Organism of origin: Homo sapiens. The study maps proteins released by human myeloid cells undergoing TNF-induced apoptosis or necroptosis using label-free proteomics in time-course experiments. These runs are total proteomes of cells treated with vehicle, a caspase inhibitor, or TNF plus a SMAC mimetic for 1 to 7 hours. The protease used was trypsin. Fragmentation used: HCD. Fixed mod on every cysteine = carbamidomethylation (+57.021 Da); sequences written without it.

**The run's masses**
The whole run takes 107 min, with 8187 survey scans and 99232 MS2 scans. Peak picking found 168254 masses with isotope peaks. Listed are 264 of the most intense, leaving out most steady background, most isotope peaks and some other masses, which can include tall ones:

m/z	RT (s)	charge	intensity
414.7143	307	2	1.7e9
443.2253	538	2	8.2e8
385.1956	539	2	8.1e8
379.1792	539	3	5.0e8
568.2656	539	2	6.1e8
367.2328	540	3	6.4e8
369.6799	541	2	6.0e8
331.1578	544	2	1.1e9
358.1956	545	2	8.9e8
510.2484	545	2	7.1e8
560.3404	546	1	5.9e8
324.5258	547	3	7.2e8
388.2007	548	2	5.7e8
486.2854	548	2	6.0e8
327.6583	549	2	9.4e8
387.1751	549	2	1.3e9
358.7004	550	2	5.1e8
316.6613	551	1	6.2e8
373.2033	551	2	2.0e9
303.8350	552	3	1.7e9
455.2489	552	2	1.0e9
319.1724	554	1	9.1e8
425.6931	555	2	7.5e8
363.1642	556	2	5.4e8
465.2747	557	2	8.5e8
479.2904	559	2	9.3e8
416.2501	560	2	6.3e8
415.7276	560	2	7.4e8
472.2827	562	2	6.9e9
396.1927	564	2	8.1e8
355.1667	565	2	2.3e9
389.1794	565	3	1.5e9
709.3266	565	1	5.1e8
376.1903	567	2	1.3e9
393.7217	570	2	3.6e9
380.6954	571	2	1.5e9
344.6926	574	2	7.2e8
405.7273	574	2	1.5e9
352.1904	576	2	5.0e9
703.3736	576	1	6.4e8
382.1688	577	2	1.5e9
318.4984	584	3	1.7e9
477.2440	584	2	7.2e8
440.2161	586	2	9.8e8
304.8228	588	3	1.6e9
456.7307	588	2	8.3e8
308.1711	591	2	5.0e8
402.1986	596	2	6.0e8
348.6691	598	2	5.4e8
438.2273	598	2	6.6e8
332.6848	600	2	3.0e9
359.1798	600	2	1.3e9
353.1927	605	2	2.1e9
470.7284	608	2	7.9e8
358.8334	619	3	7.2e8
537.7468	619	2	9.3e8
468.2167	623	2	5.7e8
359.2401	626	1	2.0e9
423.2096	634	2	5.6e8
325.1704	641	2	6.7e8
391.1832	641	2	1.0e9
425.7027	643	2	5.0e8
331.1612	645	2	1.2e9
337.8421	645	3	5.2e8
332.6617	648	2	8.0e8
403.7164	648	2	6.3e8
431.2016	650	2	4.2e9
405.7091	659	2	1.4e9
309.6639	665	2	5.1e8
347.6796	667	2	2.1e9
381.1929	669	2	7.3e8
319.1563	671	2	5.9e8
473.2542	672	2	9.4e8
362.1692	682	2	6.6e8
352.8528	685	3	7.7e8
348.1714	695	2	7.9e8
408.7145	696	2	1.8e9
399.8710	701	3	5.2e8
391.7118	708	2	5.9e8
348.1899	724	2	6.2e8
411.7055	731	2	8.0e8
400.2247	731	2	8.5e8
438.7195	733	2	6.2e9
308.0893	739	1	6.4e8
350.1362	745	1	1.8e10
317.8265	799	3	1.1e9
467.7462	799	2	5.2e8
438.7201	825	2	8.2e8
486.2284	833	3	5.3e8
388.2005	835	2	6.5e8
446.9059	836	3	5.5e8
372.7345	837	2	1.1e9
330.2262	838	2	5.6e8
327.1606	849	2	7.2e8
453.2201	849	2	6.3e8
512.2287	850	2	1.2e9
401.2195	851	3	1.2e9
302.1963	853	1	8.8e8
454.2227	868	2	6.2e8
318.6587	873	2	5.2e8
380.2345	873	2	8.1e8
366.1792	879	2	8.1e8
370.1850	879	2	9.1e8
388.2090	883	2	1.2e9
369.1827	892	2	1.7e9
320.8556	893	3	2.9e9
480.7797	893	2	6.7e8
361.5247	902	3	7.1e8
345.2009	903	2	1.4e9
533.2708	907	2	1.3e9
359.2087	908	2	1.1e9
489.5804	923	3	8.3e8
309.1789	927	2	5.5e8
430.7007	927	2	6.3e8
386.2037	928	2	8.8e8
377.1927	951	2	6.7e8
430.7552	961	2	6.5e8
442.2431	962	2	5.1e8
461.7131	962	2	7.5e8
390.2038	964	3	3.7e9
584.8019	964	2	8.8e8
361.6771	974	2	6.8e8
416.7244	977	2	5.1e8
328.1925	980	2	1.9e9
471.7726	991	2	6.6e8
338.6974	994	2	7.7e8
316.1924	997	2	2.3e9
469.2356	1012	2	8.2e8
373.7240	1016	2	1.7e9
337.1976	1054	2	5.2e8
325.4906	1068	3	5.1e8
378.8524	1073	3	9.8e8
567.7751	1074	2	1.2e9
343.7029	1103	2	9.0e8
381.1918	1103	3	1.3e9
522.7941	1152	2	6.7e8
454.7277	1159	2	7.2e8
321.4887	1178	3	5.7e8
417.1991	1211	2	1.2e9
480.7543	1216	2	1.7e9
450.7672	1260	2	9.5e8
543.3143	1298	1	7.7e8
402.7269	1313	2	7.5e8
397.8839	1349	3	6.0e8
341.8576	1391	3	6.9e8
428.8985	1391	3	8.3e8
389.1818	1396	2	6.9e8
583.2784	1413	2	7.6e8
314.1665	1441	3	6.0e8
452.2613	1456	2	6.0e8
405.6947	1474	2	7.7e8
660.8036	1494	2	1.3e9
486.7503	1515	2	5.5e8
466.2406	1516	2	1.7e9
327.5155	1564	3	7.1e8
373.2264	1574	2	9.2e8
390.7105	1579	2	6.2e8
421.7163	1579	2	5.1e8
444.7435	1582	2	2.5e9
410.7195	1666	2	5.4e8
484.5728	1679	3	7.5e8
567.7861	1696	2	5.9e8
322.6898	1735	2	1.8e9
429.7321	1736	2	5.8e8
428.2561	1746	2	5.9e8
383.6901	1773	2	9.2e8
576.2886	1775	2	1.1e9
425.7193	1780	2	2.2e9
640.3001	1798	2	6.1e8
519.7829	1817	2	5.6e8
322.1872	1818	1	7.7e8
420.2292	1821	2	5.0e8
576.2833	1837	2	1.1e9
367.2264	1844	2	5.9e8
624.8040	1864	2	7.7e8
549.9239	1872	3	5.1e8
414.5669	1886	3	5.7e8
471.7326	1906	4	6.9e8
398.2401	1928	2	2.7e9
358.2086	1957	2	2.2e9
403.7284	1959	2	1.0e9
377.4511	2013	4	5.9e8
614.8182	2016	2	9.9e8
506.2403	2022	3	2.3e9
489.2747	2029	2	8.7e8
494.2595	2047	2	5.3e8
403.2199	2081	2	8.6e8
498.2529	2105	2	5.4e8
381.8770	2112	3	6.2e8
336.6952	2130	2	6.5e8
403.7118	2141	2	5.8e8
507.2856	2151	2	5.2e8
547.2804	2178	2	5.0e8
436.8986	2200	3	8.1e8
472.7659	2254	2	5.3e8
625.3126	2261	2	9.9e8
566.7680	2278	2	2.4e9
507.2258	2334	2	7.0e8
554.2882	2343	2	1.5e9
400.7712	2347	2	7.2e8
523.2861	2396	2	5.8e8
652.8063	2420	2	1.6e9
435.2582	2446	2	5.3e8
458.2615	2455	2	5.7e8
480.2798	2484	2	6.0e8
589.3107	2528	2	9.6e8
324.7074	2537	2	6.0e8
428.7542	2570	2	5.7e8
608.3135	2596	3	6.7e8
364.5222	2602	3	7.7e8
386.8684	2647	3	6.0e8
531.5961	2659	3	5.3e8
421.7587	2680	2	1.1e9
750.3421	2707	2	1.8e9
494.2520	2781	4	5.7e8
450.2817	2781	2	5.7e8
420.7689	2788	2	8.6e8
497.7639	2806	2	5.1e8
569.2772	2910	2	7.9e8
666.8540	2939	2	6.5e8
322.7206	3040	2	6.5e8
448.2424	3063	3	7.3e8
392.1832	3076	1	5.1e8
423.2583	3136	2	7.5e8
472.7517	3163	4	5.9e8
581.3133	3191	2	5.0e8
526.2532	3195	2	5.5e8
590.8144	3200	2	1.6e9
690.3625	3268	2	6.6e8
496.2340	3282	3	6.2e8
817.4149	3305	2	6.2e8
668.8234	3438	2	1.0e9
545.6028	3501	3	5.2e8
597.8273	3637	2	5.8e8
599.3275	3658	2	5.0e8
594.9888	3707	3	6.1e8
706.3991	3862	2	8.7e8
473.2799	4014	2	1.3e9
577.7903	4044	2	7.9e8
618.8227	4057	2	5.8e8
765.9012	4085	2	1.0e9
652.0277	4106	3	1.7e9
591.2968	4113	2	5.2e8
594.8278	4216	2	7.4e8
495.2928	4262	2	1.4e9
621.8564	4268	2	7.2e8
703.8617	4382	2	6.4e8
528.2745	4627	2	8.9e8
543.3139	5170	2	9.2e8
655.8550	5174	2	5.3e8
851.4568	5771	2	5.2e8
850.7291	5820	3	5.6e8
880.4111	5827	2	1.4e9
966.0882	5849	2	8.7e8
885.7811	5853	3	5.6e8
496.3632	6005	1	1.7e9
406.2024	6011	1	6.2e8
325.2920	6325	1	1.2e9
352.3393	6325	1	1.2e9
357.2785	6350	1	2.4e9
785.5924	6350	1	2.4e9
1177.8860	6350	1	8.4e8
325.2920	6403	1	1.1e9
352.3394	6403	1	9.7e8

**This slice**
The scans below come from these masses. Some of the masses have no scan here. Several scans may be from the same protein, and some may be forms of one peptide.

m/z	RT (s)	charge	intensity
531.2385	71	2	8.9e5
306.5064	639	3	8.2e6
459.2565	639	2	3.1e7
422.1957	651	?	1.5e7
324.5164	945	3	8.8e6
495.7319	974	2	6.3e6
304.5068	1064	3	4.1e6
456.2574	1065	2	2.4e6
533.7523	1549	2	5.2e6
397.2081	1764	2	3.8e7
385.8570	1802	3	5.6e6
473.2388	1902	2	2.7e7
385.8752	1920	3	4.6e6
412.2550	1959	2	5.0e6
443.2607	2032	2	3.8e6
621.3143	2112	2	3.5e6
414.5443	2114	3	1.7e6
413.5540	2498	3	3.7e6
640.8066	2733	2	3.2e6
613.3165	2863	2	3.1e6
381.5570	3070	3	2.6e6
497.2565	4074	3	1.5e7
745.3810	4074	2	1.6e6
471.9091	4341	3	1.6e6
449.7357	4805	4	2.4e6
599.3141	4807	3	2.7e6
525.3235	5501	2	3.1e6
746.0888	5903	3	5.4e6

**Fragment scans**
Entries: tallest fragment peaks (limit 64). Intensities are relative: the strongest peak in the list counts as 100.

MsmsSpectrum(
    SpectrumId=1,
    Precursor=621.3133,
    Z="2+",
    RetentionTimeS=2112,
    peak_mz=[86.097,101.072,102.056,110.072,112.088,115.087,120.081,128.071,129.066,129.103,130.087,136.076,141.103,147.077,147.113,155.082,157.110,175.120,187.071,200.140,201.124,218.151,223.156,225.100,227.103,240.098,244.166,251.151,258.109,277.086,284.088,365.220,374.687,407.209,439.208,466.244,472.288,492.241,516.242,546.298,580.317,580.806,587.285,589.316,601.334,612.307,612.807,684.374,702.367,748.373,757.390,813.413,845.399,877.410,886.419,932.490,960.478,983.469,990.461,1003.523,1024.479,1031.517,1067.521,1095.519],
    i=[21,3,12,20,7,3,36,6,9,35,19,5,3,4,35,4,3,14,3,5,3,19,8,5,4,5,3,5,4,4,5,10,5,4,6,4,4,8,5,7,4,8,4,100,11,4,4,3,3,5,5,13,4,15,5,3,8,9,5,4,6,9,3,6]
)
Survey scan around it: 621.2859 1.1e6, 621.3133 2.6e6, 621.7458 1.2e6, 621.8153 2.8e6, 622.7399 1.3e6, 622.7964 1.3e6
Sequences that fit:
1. RTTLEM[+15.9949]EFAK - 0.99
Ion assignments:
86.10	L/I immonium
102.06	E immonium
112.09	R-NH3 immonium
120.08	F immonium
129.10	y1-H2O
130.09	y1-NH3
147.11	y1
200.14	y2-H2O
201.12	y2-NH3
218.15	y2
365.22	y3
374.69	b6(2+)
439.21	b7(2+)
472.29	b4
589.32	precursor-CH4SO(2+)
601.33	b5
612.31	precursor-H2O(2+)
612.81	precursor-NH3(2+)
684.37	b6-CH4SO
748.37	b6
813.41	b7-CH4SO
877.41	b7
960.48	b8-CH4SO
1024.48	b8
1031.52	b9-CH4SO
1067.52	y9-H2O
1095.52	b9

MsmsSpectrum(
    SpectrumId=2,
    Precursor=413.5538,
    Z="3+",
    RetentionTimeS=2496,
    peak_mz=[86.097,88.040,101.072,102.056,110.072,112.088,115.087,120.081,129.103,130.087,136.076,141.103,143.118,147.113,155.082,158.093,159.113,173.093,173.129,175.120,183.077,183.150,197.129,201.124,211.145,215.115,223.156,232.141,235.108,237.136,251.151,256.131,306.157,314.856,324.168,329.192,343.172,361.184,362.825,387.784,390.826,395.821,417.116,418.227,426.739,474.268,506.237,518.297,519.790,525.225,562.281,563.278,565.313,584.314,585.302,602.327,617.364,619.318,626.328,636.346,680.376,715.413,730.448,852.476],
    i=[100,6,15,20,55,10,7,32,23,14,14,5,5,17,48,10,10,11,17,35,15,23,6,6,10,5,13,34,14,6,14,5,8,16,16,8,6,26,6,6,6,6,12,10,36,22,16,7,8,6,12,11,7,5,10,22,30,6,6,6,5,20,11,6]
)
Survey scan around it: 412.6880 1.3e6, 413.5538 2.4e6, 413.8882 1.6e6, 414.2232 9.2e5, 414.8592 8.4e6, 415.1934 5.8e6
Sequences that fit:
1. EASVHIQLEGR - 0.99
Ion assignments:
86.10	L/I immonium
101.07	Q immonium
102.06	a1
110.07	H immonium
112.09	R-NH3 immonium
158.09	y1-NH3
173.09	a2
175.12	y1
183.08	b2-H2O
215.12	y2-NH3
223.16	int. HI-CO
232.14	y2
237.14	int. VH
251.15	int. HI
306.16	int. SVH-H2O
324.17	int. SVH
343.17	y3-H2O
361.18	y3
418.23	y7-NH3(2+)
426.74	y7(2+)
474.27	y4
506.24	b5-H2O
519.79	y9(2+)
584.31	y5-H2O
585.30	y5-NH3
602.33	y5
619.32	b6-H2O
715.41	y6
852.48	y7

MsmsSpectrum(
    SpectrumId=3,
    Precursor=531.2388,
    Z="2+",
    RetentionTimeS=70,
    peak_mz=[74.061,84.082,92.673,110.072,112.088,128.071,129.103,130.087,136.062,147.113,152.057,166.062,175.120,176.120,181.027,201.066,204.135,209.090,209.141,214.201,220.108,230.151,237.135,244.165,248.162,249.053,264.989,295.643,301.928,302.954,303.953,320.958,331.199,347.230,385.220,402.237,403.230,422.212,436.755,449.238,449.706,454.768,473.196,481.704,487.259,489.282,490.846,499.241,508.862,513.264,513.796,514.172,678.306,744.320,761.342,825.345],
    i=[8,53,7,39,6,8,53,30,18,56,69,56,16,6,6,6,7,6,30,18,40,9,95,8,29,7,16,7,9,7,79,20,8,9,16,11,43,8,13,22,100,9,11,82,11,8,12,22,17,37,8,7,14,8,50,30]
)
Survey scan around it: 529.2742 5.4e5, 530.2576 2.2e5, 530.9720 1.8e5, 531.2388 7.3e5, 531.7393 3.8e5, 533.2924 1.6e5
Sequences that fit:
1. VHM[+15.9949]NDNSTK - 0.99
Ion assignments:
74.06	T immonium
84.08	K-NH3 immonium
110.07	H immonium
129.10	y1-H2O
130.09	y1-NH3
147.11	y1
209.14	a2
230.15	y2-H2O
237.14	b2
248.16	y2
449.24	y4
449.71	y8-CH4SO(2+)
473.20	y8-NH3(2+)
481.70	y8(2+)
499.24	precursor-CH4SO(2+)
514.17	int. HM[+15.9949]ND
678.31	y6
761.34	y7-CH4SO
825.35	y7

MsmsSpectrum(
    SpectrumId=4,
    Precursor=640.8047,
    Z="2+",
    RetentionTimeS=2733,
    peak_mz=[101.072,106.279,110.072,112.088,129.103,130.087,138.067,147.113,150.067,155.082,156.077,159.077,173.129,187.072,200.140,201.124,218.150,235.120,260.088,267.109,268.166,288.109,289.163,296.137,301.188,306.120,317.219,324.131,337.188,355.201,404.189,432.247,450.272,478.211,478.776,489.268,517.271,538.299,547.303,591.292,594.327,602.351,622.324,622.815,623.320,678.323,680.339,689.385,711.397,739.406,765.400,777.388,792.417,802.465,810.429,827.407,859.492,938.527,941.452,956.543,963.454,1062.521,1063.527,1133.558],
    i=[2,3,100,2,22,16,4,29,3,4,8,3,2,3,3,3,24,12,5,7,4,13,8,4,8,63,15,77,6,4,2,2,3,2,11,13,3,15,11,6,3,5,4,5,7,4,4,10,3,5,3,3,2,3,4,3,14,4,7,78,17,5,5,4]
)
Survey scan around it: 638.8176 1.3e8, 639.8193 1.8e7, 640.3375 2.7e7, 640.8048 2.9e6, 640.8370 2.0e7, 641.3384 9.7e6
Sequences that fit:
1. NPQNFYLDNR - 0.90
Ion assignments:
101.07	Q immonium
112.09	R-NH3 immonium
289.16	y2
404.19	y3
517.27	y4
680.34	y5
827.41	y6
941.45	y7
Another precursor seems to contribute: GEHPGLSIGDVAK [z=2] - y1 147.11, b2 187.07, y2 218.15, y3 317.22, b3 324.13, y4 432.25, y5 489.27, b6 591.29, y6 602.35, b7 678.32, y7 689.39, y8 802.47, y9 859.49, y10 956.54, b10 963.45, b11 1062.52, b12 1133.56

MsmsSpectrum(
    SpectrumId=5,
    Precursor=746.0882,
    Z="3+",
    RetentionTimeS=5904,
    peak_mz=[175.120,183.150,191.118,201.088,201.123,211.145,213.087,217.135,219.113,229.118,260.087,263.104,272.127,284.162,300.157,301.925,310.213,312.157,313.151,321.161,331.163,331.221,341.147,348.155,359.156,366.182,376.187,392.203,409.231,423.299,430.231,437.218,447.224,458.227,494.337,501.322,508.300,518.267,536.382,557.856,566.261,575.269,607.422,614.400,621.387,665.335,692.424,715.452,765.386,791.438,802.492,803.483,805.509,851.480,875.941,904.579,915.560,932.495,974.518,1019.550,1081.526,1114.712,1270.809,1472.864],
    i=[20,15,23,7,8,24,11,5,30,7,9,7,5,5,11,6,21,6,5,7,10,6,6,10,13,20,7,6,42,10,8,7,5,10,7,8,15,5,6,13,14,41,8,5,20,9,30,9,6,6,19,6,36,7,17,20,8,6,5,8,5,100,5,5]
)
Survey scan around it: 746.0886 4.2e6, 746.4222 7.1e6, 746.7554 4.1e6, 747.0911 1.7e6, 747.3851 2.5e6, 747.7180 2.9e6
Sequences that fit:
1. AFFAEVVSDGVPLVLALVPHR - 0.99
Ion assignments:
175.12	y1
183.15	int. PL-CO
191.12	a2
201.09	int. AE
201.12	int. EV-CO
211.15	int. PL
219.11	b2
229.12	int. EV
260.09	int. SDG
272.13	int. DGV
300.16	int. AEV
310.21	int. VPL
348.16	int. FAE
359.16	int. VSDG
366.18	b3
392.20	y3-NH3
409.23	y3
423.30	int. PLVL
437.22	b4
447.22	int. FAEV
494.34	int. PLVLA
508.30	y4
557.86	y10(2+)
566.26	b5
607.42	int. PLVLAL
621.39	y5
665.34	b6
692.42	y6
805.51	y7
904.58	y8
1114.71	y10
1270.81	y12
1472.86	y14

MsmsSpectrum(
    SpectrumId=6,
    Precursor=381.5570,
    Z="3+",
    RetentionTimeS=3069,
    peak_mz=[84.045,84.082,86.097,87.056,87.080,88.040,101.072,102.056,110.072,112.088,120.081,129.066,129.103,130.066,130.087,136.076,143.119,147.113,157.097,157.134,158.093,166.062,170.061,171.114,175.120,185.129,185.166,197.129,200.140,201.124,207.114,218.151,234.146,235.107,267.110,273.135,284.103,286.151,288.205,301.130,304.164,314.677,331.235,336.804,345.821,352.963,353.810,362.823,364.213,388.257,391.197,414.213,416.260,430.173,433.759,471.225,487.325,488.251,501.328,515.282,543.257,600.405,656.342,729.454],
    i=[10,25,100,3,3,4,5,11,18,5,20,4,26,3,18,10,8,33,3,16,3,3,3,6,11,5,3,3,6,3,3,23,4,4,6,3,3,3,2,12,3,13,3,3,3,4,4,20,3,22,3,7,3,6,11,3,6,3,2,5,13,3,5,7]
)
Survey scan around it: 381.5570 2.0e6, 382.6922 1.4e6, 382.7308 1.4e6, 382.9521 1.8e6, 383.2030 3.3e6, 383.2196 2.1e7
Sequences that fit:
1. LYHELVGLAK - 0.99
Ion assignments:
84.05	E-H2O immonium
84.08	K-NH3 immonium
86.10	L/I immonium
102.06	E immonium
110.07	H immonium
129.10	y1-H2O
130.09	y1-NH3
136.08	Y immonium
143.12	int. GL-CO
147.11	y1
157.10	int. VG
157.13	int. LA-CO
171.11	int. GL
185.13	int. LA
200.14	y2-H2O
201.12	y2-NH3
218.15	y2
267.11	int. HE
273.14	int. YH-CO
301.13	int. YH
331.24	y3
388.26	y4
414.21	b3
430.17	int. YHE
433.76	y8(2+)
487.33	y5
543.26	b4
600.41	y6
656.34	b5
729.45	y7

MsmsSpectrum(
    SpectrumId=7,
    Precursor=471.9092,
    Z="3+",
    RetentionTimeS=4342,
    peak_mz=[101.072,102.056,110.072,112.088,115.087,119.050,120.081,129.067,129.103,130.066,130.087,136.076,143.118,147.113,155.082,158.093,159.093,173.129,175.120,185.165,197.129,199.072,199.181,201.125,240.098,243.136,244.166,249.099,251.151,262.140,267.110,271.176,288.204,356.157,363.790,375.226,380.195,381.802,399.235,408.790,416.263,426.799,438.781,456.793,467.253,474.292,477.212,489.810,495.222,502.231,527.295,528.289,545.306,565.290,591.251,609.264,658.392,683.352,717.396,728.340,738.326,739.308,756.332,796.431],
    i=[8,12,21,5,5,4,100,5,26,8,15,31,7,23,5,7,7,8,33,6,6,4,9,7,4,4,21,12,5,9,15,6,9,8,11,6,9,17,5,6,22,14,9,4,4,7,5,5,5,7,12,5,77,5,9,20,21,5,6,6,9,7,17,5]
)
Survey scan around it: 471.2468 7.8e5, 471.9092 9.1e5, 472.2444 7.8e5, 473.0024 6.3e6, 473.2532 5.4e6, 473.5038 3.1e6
Sequences that fit:
1. EHIDNFLEQLR - 0.99
Ion assignments:
101.07	Q immonium
102.06	a1
110.07	H immonium
112.09	R-NH3 immonium
120.08	F immonium
158.09	y1-NH3
175.12	y1
243.14	int. LE
249.10	b2-H2O
251.15	int. HI
267.11	b2
271.18	y2-NH3
288.20	y2
380.20	b3
399.24	y3-NH3
416.26	y3
477.21	b4-H2O
495.22	b4
527.30	y4-H2O
545.31	y4
591.25	b5-H2O
609.26	b5
658.39	y5
728.34	a6
738.33	b6-H2O
739.31	b6-NH3
756.33	b6

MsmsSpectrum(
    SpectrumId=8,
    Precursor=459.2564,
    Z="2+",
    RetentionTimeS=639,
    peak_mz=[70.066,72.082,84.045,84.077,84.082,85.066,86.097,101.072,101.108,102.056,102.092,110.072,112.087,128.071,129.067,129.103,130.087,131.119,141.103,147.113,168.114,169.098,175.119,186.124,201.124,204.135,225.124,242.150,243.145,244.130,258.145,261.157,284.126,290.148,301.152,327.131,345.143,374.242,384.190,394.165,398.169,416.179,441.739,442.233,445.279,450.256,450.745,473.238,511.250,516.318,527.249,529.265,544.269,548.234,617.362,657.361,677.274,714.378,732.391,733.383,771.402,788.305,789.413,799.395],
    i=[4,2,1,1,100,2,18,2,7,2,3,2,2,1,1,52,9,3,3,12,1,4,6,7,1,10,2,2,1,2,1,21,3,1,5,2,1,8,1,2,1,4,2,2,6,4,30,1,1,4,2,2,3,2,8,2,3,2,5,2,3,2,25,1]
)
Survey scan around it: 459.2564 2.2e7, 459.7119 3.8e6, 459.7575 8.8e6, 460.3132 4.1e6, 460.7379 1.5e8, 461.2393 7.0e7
Sequences that fit:
1. KGDTAALGGK - 0.99
Ion assignments:
84.08	K-NH3 immonium
86.10	L/I immonium
101.11	a1
129.10	y1-H2O
130.09	y1-NH3
147.11	y1
168.11	b2-H2O
169.10	b2-NH3
186.12	b2
204.14	y2
242.15	int. ALG
243.15	y3-H2O
244.13	y3-NH3
261.16	y3
284.13	b3-NH3
301.15	b3
345.14	int. GDTA
374.24	y4
384.19	b4-H2O
445.28	y5
450.26	precursor-H2O(2+)
450.75	precursor-NH3(2+)
473.24	b5
516.32	y6
527.25	b6-NH3
544.27	b6
617.36	y7
657.36	b7
714.38	b8
732.39	y8
771.40	b9
789.41	y9

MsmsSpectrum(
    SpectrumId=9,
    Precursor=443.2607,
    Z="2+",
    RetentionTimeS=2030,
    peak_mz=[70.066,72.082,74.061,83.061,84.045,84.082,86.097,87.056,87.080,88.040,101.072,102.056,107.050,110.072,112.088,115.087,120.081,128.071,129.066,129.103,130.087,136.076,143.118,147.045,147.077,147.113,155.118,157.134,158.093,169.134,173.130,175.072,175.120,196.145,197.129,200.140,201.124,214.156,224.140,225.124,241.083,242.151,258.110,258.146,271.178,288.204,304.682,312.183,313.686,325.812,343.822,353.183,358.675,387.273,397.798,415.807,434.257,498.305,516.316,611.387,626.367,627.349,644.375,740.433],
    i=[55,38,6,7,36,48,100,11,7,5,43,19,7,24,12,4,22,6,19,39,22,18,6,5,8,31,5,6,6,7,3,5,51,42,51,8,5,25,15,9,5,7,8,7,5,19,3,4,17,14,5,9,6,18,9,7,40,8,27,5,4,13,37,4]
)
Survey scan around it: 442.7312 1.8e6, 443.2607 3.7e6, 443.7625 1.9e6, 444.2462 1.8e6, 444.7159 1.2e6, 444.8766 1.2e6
Sequences that fit:
1. QIQEVIR - 0.99
Ion assignments:
72.08	V immonium
84.05	E-H2O immonium
86.10	L/I immonium
101.07	a1
102.06	E immonium
112.09	R-NH3 immonium
158.09	y1-NH3
175.12	y1
214.16	a2
224.14	b2-H2O
225.12	b2-NH3
242.15	b2
258.11	int. QE
271.18	y2-NH3
288.20	y2
313.69	y5-H2O(2+)
353.18	b3-NH3
387.27	y3
434.26	precursor-H2O(2+)
498.31	y4-H2O
516.32	y4
626.37	y5-H2O
627.35	y5-NH3
644.38	y5
740.43	y6-NH3

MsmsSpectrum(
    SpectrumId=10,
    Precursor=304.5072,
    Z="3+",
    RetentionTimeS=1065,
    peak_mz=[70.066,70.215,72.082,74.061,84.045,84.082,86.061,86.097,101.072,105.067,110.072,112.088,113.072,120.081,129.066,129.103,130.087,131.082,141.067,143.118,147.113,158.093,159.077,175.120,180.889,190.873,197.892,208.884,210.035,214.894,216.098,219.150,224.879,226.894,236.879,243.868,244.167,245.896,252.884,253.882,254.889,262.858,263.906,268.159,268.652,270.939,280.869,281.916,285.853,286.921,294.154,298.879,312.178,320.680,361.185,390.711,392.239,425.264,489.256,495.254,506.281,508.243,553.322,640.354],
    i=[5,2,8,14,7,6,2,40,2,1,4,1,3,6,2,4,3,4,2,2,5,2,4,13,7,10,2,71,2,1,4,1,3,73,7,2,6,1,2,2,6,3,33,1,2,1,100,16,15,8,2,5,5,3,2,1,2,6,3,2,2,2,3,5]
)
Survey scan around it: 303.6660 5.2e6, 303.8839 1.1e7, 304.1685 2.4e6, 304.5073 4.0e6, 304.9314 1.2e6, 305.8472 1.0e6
Sequences that fit:
1. LGTSQLHR - 0.99
Ion assignments:
74.06	T immonium
84.05	Q-NH3 immonium
86.10	L/I immonium
101.07	Q immonium
110.07	H immonium
112.09	R-NH3 immonium
143.12	a2
158.09	y1-NH3
175.12	y1
244.17	a3
268.65	y4-NH3(2+)
312.18	y2
320.68	y5(2+)
390.71	y7-H2O(2+)
425.26	y3
553.32	y4
640.35	y5

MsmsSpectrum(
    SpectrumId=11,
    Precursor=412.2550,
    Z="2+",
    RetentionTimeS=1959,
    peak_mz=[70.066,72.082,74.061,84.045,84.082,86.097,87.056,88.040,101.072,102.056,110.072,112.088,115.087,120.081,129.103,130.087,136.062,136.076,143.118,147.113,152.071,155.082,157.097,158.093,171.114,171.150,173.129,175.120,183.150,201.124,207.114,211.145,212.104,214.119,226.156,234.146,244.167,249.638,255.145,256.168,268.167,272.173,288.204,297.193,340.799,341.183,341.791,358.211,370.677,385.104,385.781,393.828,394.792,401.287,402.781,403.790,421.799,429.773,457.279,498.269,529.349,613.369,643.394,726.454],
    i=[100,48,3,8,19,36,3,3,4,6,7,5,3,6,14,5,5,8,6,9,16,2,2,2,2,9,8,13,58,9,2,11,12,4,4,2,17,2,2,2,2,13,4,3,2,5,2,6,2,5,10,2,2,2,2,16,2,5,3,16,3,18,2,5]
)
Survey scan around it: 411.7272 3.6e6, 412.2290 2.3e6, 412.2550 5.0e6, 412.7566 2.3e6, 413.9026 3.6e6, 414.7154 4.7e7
Sequences that fit:
1. PIGVVNPK - 0.99
Ion assignments:
70.07	P immonium
72.08	V immonium
84.08	K-NH3 immonium
86.10	L/I immonium
87.06	N immonium
129.10	y1-H2O
130.09	y1-NH3
143.12	int. IG-CO
147.11	y1
157.10	int. GV
171.11	int. IG
183.15	a2
211.15	b2
212.10	int. NP
214.12	int. VN
226.16	y2-H2O
244.17	y2
256.17	int. GVV
268.17	b3
341.18	y3-NH3
358.21	y3
457.28	y4
613.37	y6
726.45	y7

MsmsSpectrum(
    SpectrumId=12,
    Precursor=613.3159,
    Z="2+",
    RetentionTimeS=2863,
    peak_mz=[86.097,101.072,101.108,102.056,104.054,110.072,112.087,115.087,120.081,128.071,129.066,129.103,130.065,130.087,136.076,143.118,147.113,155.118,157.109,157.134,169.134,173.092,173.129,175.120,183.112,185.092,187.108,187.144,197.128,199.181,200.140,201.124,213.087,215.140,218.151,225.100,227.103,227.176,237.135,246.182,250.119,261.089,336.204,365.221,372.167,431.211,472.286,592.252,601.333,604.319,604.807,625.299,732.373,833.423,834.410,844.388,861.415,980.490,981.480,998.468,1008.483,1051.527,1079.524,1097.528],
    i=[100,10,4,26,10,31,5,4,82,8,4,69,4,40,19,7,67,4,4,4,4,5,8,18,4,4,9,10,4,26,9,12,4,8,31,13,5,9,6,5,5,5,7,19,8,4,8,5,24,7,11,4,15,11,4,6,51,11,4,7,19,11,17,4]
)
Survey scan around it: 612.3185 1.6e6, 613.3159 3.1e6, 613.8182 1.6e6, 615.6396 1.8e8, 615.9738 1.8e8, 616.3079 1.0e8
Compared with scan 1, the neutral mass is about 15.99 Da lighter. Recurring here: that scan's b4, b5, y1, y2 and y3. Shifted by that mass, divided by the ion's charge: scan 1's b6 to 732.37, b7 to 861.42, b7(2+) to 431.21, b8 to 1008.48, b9 to 1079.52.
Sequences that fit:
1. RTTLEMEFAK - 0.99
Ion assignments:
86.10	L/I immonium
101.11	K immonium
102.06	E immonium
104.05	M immonium
112.09	R-NH3 immonium
120.08	F immonium
129.10	y1-H2O
130.09	y1-NH3
147.11	y1
187.14	int. TL-CO
197.13	int. TL-H2O
200.14	y2-H2O
201.12	y2-NH3
215.14	int. TL
218.15	y2
261.09	int. EM
365.22	y3
431.21	b7(2+)
472.29	b4
601.33	b5
604.32	precursor-H2O(2+)
604.81	precursor-NH3(2+)
625.30	y5
732.37	b6
833.42	a7
844.39	b7-NH3
861.42	b7
980.49	a8
1008.48	b8
1051.53	a9
1079.52	b9

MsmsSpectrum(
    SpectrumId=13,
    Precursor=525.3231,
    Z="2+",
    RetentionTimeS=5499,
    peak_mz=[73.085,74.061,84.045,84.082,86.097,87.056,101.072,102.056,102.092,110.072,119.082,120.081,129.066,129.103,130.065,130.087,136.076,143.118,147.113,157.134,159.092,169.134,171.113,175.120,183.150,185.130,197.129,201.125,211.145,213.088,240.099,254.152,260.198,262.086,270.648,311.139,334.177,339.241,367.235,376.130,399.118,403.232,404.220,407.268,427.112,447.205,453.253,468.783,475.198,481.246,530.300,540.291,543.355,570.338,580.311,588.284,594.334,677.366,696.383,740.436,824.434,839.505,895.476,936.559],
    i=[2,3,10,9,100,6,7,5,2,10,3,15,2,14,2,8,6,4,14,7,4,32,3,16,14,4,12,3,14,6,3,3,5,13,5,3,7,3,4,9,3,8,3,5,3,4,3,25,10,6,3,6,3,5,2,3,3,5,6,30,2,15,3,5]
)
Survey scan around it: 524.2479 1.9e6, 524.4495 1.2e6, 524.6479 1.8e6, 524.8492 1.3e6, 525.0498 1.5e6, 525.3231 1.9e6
Sequences that fit:
1. LPVGLYFIK - 0.99
Ion assignments:
84.08	K-NH3 immonium
86.10	L/I immonium
120.08	F immonium
129.10	y1-H2O
130.09	y1-NH3
136.08	Y immonium
143.12	int. GL-CO
147.11	y1
169.13	int. PV-CO
171.11	int. GL
183.15	a2
197.13	int. PV
211.15	b2
254.15	int. PVG
260.20	y2
311.14	int. YF
334.18	int. GLY
339.24	a4
367.24	b4
407.27	y3
468.78	y8(2+)
481.25	int. GLYF
530.30	int. PVGLY
677.37	int. PVGLYF
740.44	y6
839.51	y7
936.56	y8

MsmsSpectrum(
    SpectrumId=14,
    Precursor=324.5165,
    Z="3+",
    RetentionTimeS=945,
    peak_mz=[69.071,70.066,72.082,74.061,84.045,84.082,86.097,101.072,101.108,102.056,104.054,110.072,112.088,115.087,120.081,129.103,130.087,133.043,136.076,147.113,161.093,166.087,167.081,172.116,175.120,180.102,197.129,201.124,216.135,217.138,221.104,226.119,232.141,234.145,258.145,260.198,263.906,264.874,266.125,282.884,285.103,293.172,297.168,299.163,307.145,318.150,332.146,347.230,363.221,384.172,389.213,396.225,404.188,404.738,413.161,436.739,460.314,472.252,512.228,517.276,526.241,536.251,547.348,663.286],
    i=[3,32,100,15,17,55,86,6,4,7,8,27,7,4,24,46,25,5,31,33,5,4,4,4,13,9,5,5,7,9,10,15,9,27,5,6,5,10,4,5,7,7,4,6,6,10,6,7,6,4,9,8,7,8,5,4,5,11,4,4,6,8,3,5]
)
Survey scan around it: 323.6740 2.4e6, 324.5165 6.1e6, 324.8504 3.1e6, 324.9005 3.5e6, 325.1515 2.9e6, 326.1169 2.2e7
Sequences that fit:
1. VM[+15.9949]HQIISK - 0.99
Ion assignments:
72.08	V immonium
74.06	y1(2+)
84.05	Q-NH3 immonium
84.08	K-NH3 immonium
86.10	L/I immonium
101.07	Q immonium
101.11	K immonium
104.05	M immonium
110.07	H immonium
129.10	y1-H2O
130.09	y1-NH3
147.11	y1
201.12	int. IS
216.14	y2-H2O
234.15	y2
266.13	int. HQ
285.10	int. M[+15.9949]H
347.23	y3
363.22	y6(2+)
384.17	b3
404.74	y7-CH4SO(2+)
413.16	int. M[+15.9949]HQ
436.74	y7(2+)
460.31	y4
512.23	b4

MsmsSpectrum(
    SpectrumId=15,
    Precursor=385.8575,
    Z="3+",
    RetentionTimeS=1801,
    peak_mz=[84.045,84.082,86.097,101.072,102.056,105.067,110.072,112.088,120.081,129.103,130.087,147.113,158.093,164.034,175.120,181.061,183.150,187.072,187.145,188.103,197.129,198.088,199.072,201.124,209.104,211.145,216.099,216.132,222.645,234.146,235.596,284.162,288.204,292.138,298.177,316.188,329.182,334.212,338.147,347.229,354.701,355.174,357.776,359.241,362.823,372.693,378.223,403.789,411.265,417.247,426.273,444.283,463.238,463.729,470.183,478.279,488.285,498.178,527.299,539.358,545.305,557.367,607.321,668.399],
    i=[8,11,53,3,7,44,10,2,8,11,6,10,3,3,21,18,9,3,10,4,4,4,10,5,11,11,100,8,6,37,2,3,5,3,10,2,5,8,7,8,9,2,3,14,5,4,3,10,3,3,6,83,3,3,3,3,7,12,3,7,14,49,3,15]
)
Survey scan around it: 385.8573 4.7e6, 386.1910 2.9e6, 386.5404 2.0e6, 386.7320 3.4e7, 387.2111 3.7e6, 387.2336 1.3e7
Sequences that fit:
1. AHECLGEALR - 0.99
Ion assignments:
84.05	E-H2O immonium
86.10	L/I immonium
102.06	E immonium
110.07	H immonium
112.09	R-NH3 immonium
158.09	y1-NH3
175.12	y1
209.10	b2
288.20	y2
338.15	b3
359.24	y3
470.18	a4
488.29	y4
498.18	b4
527.30	y5-H2O
545.31	y5

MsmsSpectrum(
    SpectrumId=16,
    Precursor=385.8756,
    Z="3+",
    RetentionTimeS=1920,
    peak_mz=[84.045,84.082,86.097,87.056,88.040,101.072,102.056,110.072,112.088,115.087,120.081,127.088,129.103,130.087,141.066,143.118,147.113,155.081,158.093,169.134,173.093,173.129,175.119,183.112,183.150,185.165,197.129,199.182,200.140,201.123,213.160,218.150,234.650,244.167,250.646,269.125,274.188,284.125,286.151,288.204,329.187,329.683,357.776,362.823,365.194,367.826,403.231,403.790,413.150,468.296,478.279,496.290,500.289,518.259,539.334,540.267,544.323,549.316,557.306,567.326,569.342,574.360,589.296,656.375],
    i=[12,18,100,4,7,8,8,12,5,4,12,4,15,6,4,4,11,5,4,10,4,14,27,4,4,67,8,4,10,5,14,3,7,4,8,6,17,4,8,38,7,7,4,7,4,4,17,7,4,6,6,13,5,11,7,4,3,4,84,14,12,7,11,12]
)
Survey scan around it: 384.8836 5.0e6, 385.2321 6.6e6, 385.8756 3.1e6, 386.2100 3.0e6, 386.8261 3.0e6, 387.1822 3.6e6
Sequences that fit:
1. ERPLAADDLR - 0.99
Ion assignments:
84.05	E-H2O immonium
86.10	L/I immonium
88.04	D immonium
102.06	a1
112.09	R-NH3 immonium
158.09	y1-NH3
175.12	y1
269.13	b2-NH3
286.15	b2
288.20	y2
365.19	b3-H2O
403.23	y3
468.30	a4
478.28	b4-H2O
496.29	b4
518.26	y4
539.33	a5
549.32	b5-H2O
567.33	b5
589.30	y5

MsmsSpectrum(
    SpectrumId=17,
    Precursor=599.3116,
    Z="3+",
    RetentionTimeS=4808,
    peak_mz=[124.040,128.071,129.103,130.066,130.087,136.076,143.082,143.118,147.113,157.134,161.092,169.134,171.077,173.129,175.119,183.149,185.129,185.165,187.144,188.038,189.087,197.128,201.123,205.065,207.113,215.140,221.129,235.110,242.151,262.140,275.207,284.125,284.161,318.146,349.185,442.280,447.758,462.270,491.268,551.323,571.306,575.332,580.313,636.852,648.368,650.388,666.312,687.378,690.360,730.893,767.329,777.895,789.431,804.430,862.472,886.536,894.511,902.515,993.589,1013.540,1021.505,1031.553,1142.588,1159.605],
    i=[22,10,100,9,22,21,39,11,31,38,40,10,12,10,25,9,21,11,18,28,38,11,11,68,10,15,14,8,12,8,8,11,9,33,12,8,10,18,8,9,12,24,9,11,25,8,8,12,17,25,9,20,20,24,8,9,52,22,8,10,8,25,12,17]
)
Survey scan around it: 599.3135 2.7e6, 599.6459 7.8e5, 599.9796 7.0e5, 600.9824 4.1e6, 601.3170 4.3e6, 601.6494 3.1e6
Sequences that fit:
1. STFSTLQELVDHYKK - 0.99
Ion assignments:
129.10	y1-H2O
130.09	y1-NH3
136.08	Y immonium
147.11	y1
161.09	a2
171.08	b2-H2O
189.09	b2
275.21	y2
318.15	b3-H2O
571.31	y9-H2O(2+)
575.33	y4
580.31	y9(2+)
636.85	y10(2+)
687.38	y11(2+)
690.36	y5
730.89	y12(2+)
789.43	y6
804.43	y13(2+)
902.52	y7
1013.54	y8-H2O
1031.55	y8
1142.59	y9-NH3
1159.61	y9

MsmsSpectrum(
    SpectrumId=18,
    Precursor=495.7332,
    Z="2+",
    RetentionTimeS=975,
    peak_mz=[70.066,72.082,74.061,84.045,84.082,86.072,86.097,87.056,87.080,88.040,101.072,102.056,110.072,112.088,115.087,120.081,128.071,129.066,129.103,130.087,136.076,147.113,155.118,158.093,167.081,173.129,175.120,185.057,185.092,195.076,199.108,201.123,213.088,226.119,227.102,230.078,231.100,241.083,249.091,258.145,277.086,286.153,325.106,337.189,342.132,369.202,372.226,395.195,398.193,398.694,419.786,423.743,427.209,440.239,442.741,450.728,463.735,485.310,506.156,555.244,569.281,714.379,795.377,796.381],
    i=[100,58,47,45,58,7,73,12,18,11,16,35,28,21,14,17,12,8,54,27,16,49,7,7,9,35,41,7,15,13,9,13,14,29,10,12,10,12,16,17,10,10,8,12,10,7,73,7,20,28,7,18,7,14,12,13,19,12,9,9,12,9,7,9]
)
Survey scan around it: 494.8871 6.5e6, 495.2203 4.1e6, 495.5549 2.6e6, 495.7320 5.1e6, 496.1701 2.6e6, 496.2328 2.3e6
Sequences that fit:
1. M[+15.9949]ENDLPQK - 0.99
Ion assignments:
70.07	P immonium
84.05	E-H2O immonium
84.08	K-NH3 immonium
86.10	L/I immonium
87.06	N immonium
88.04	D immonium
101.07	Q immonium
102.06	E immonium
129.10	y1-H2O
130.09	y1-NH3
147.11	y1
213.09	b2-CH4SO
249.09	a2
258.15	y2-NH3
277.09	b2
372.23	y3
463.74	precursor-CH4SO(2+)
485.31	y4
506.16	b4
555.24	b5-CH4SO
714.38	y6
Another precursor seems to contribute: EETVNDPEEAGHR [z=3] - y1 175.12, y3 369.20, y4 440.24, y5 569.28, y7 795.38

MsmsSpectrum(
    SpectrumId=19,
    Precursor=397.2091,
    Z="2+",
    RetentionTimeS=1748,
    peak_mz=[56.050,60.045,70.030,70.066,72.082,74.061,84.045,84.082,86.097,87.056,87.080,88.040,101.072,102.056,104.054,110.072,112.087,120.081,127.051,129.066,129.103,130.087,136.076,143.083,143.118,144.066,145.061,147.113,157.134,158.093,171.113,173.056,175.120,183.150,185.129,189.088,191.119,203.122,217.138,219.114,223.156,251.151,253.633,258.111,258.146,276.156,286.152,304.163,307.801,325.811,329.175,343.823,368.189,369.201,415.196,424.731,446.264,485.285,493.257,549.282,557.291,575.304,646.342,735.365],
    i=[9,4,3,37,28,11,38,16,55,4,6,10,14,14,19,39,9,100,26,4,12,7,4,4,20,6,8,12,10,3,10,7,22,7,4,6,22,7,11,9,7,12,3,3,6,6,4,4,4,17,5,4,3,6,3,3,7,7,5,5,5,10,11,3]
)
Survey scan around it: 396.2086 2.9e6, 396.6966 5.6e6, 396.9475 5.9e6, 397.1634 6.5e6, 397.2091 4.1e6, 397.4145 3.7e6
Sequences that fit:
1. FAEGLEK - 0.99
Ion assignments:
84.05	E-H2O immonium
84.08	K-NH3 immonium
86.10	L/I immonium
102.06	E immonium
120.08	F immonium
129.10	y1-H2O
130.09	y1-NH3
147.11	y1
191.12	a2
219.11	b2
258.11	int. AEG
258.15	y2-H2O
276.16	y2
446.26	y4
557.29	y5-H2O
575.30	y5
646.34	y6

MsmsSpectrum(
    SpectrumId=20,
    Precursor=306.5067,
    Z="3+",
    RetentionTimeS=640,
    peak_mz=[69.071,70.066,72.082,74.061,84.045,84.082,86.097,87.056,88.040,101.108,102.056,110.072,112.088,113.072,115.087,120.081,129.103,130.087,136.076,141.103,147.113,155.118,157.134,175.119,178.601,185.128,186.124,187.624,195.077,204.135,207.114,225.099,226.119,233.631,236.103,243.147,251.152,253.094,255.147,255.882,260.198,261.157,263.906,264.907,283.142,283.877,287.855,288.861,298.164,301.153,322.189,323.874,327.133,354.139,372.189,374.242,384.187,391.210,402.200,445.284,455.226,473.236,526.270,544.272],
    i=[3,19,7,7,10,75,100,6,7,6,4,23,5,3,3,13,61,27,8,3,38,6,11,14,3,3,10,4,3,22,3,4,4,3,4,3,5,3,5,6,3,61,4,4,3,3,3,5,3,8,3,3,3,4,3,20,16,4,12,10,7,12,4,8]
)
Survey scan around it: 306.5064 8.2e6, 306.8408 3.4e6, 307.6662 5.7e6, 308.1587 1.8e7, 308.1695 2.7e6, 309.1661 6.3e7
The same neutral mass as scan 8, in a different charge state and at about the same time. Recurring here: that scan's b2, b3, b5, b6, y1, y2, y3 and y4.
Sequences that fit:
1. KGDTAALGGK - 0.99
Ion assignments:
74.06	y1(2+)
84.08	K-NH3 immonium
86.10	L/I immonium
88.04	D immonium
101.11	a1
129.10	y1-H2O
130.09	y1-NH3
147.11	y1
157.13	int. AL-CO
185.13	int. AL
186.12	b2
187.62	y4(2+)
204.14	y2
243.15	y3-H2O
261.16	y3
283.14	b3-H2O
301.15	b3
374.24	y4
384.19	b4-H2O
402.20	b4
455.23	b5-H2O
473.24	b5
544.27	b6

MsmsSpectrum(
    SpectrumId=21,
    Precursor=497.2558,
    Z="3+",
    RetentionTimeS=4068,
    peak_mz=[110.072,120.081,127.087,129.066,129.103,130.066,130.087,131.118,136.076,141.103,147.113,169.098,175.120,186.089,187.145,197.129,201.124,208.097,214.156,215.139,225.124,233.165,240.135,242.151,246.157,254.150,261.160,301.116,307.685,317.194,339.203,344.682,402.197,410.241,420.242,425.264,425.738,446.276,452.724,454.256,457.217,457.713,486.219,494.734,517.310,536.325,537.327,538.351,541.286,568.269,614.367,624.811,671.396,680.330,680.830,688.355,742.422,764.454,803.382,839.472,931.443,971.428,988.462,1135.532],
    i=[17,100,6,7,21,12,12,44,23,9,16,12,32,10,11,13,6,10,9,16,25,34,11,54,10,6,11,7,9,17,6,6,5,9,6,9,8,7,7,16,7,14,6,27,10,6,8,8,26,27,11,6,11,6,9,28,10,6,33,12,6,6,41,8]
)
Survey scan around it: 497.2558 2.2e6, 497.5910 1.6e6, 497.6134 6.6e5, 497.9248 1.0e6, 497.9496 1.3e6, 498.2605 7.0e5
Sequences that fit:
1. LQLFGQDFSHAAR - 0.99
Ion assignments:
110.07	H immonium
120.08	F immonium
175.12	y1
186.09	int. GQ
214.16	a2
225.12	b2-NH3
233.17	int. LF-CO
242.15	b2
246.16	y2
261.16	int. LF
301.12	int. GQD
317.19	y3
344.68	y6(2+)
402.20	y7(2+)
454.26	y4
457.22	y8-H2O(2+)
457.71	y8-NH3(2+)
486.22	y9-NH3(2+)
494.73	y9(2+)
541.29	y5
568.27	y10(2+)
624.81	y11(2+)
680.33	y12-NH3(2+)
680.83	y12-NH3(2+)+i
688.36	y6
803.38	y7
931.44	y8
971.43	y9-NH3
988.46	y9
1135.53	y10

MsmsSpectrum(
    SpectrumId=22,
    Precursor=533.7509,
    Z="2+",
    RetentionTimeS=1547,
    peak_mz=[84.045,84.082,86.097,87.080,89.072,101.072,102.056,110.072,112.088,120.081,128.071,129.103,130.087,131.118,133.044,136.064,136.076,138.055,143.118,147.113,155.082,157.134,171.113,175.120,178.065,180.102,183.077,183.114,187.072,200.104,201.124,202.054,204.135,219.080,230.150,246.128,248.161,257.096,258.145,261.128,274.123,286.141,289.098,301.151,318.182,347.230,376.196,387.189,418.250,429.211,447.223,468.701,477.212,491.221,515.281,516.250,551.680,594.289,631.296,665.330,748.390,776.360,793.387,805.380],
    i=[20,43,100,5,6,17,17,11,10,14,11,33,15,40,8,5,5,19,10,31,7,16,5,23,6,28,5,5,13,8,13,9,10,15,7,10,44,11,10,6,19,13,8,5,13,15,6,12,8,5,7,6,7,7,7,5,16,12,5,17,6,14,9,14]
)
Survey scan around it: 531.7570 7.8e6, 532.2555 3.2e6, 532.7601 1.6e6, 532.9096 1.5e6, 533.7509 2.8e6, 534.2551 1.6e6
Sequences that fit:
1. LCQAFENGK - 0.99
Ion assignments:
84.05	E-H2O immonium
84.08	K-NH3 immonium
86.10	L/I immonium
101.07	Q immonium
102.06	E immonium
120.08	F immonium
129.10	y1-H2O
130.09	y1-NH3
133.04	C(cam) immonium
147.11	y1
204.14	y2
246.13	a2
274.12	b2
301.15	y3-NH3
318.18	y3
429.21	y4-H2O
447.22	y4
468.70	y8-NH3(2+)
477.21	y8(2+)
594.29	y5
665.33	y6
776.36	y7-NH3
793.39	y7

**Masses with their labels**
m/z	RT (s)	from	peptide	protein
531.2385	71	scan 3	VHM[+15.9949]NDNSTK	APBB1IP
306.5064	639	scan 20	KGDTAALGGK	CNPY3
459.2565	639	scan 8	KGDTAALGGK	CNPY3
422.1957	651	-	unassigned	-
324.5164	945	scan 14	VM[+15.9949]HQIISK	ARHGAP45
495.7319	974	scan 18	M[+15.9949]ENDLPQK	CD58
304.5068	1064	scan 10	LGTSQLHR	CCDC93
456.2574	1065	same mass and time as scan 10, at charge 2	LGTSQLHR	CCDC93
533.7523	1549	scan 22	LCQAFENGK	ARHGAP45
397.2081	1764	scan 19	FAEGLEK	ARHGAP45
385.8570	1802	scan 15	AHECLGEALR	ARHGAP45
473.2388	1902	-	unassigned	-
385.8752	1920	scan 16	ERPLAADDLR	NBEAL2
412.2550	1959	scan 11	PIGVVNPK	NBEAL2
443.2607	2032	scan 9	QIQEVIR	ARHGAP45
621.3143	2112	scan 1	RTTLEM[+15.9949]EFAK	ARHGAP45
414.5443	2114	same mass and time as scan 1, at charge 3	RTTLEM[+15.9949]EFAK	ARHGAP45
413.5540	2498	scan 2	EASVHIQLEGR	ITGA4
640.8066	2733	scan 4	NPQNFYLDNR	APBB1IP
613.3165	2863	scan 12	RTTLEMEFAK	ARHGAP45
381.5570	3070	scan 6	LYHELVGLAK	ARHGAP45
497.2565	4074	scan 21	LQLFGQDFSHAAR	ARHGAP45
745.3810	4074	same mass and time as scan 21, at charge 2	LQLFGQDFSHAAR	ARHGAP45
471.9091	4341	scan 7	EHIDNFLEQLR	MIS18BP1
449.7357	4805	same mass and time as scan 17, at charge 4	STFSTLQELVDHYKK	HCK
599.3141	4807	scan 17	STFSTLQELVDHYKK	HCK
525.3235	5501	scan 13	LPVGLYFIK	ITGA4
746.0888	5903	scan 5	AFFAEVVSDGVPLVLALVPHR	NBEAL2

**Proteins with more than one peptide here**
- Scans 1, 6, 9, 12, 14, 15, 19, 21 and 22: 8 peptides of Rho GTPase-activating protein 45 (ARHGAP45, Q92619). These scans cover residues 126-132, 150-167, 306-315, 490-496, 756-768, 808-816 and 849-858 of its 1136 residues.
- Scans 2 and 13: 2 peptides of Integrin alpha-4 (ITGA4, P13612). These scans cover residues 679-687 and 912-922 of its 1032 residues.
- Scans 3 and 4: 2 peptides of Amyloid beta A4 precursor protein-binding family B member 1-interacting protein (APBB1IP, Q7Z5R6). These scans cover residues 182-190 and 269-278 of its 666 residues.
- Scans 5, 11 and 16: 3 peptides of Neurobeachin-like protein 2 (NBEAL2, Q6ZNJ1). These scans cover residues 1078-1087, 2125-2132 and 2374-2394 of its 2754 residues.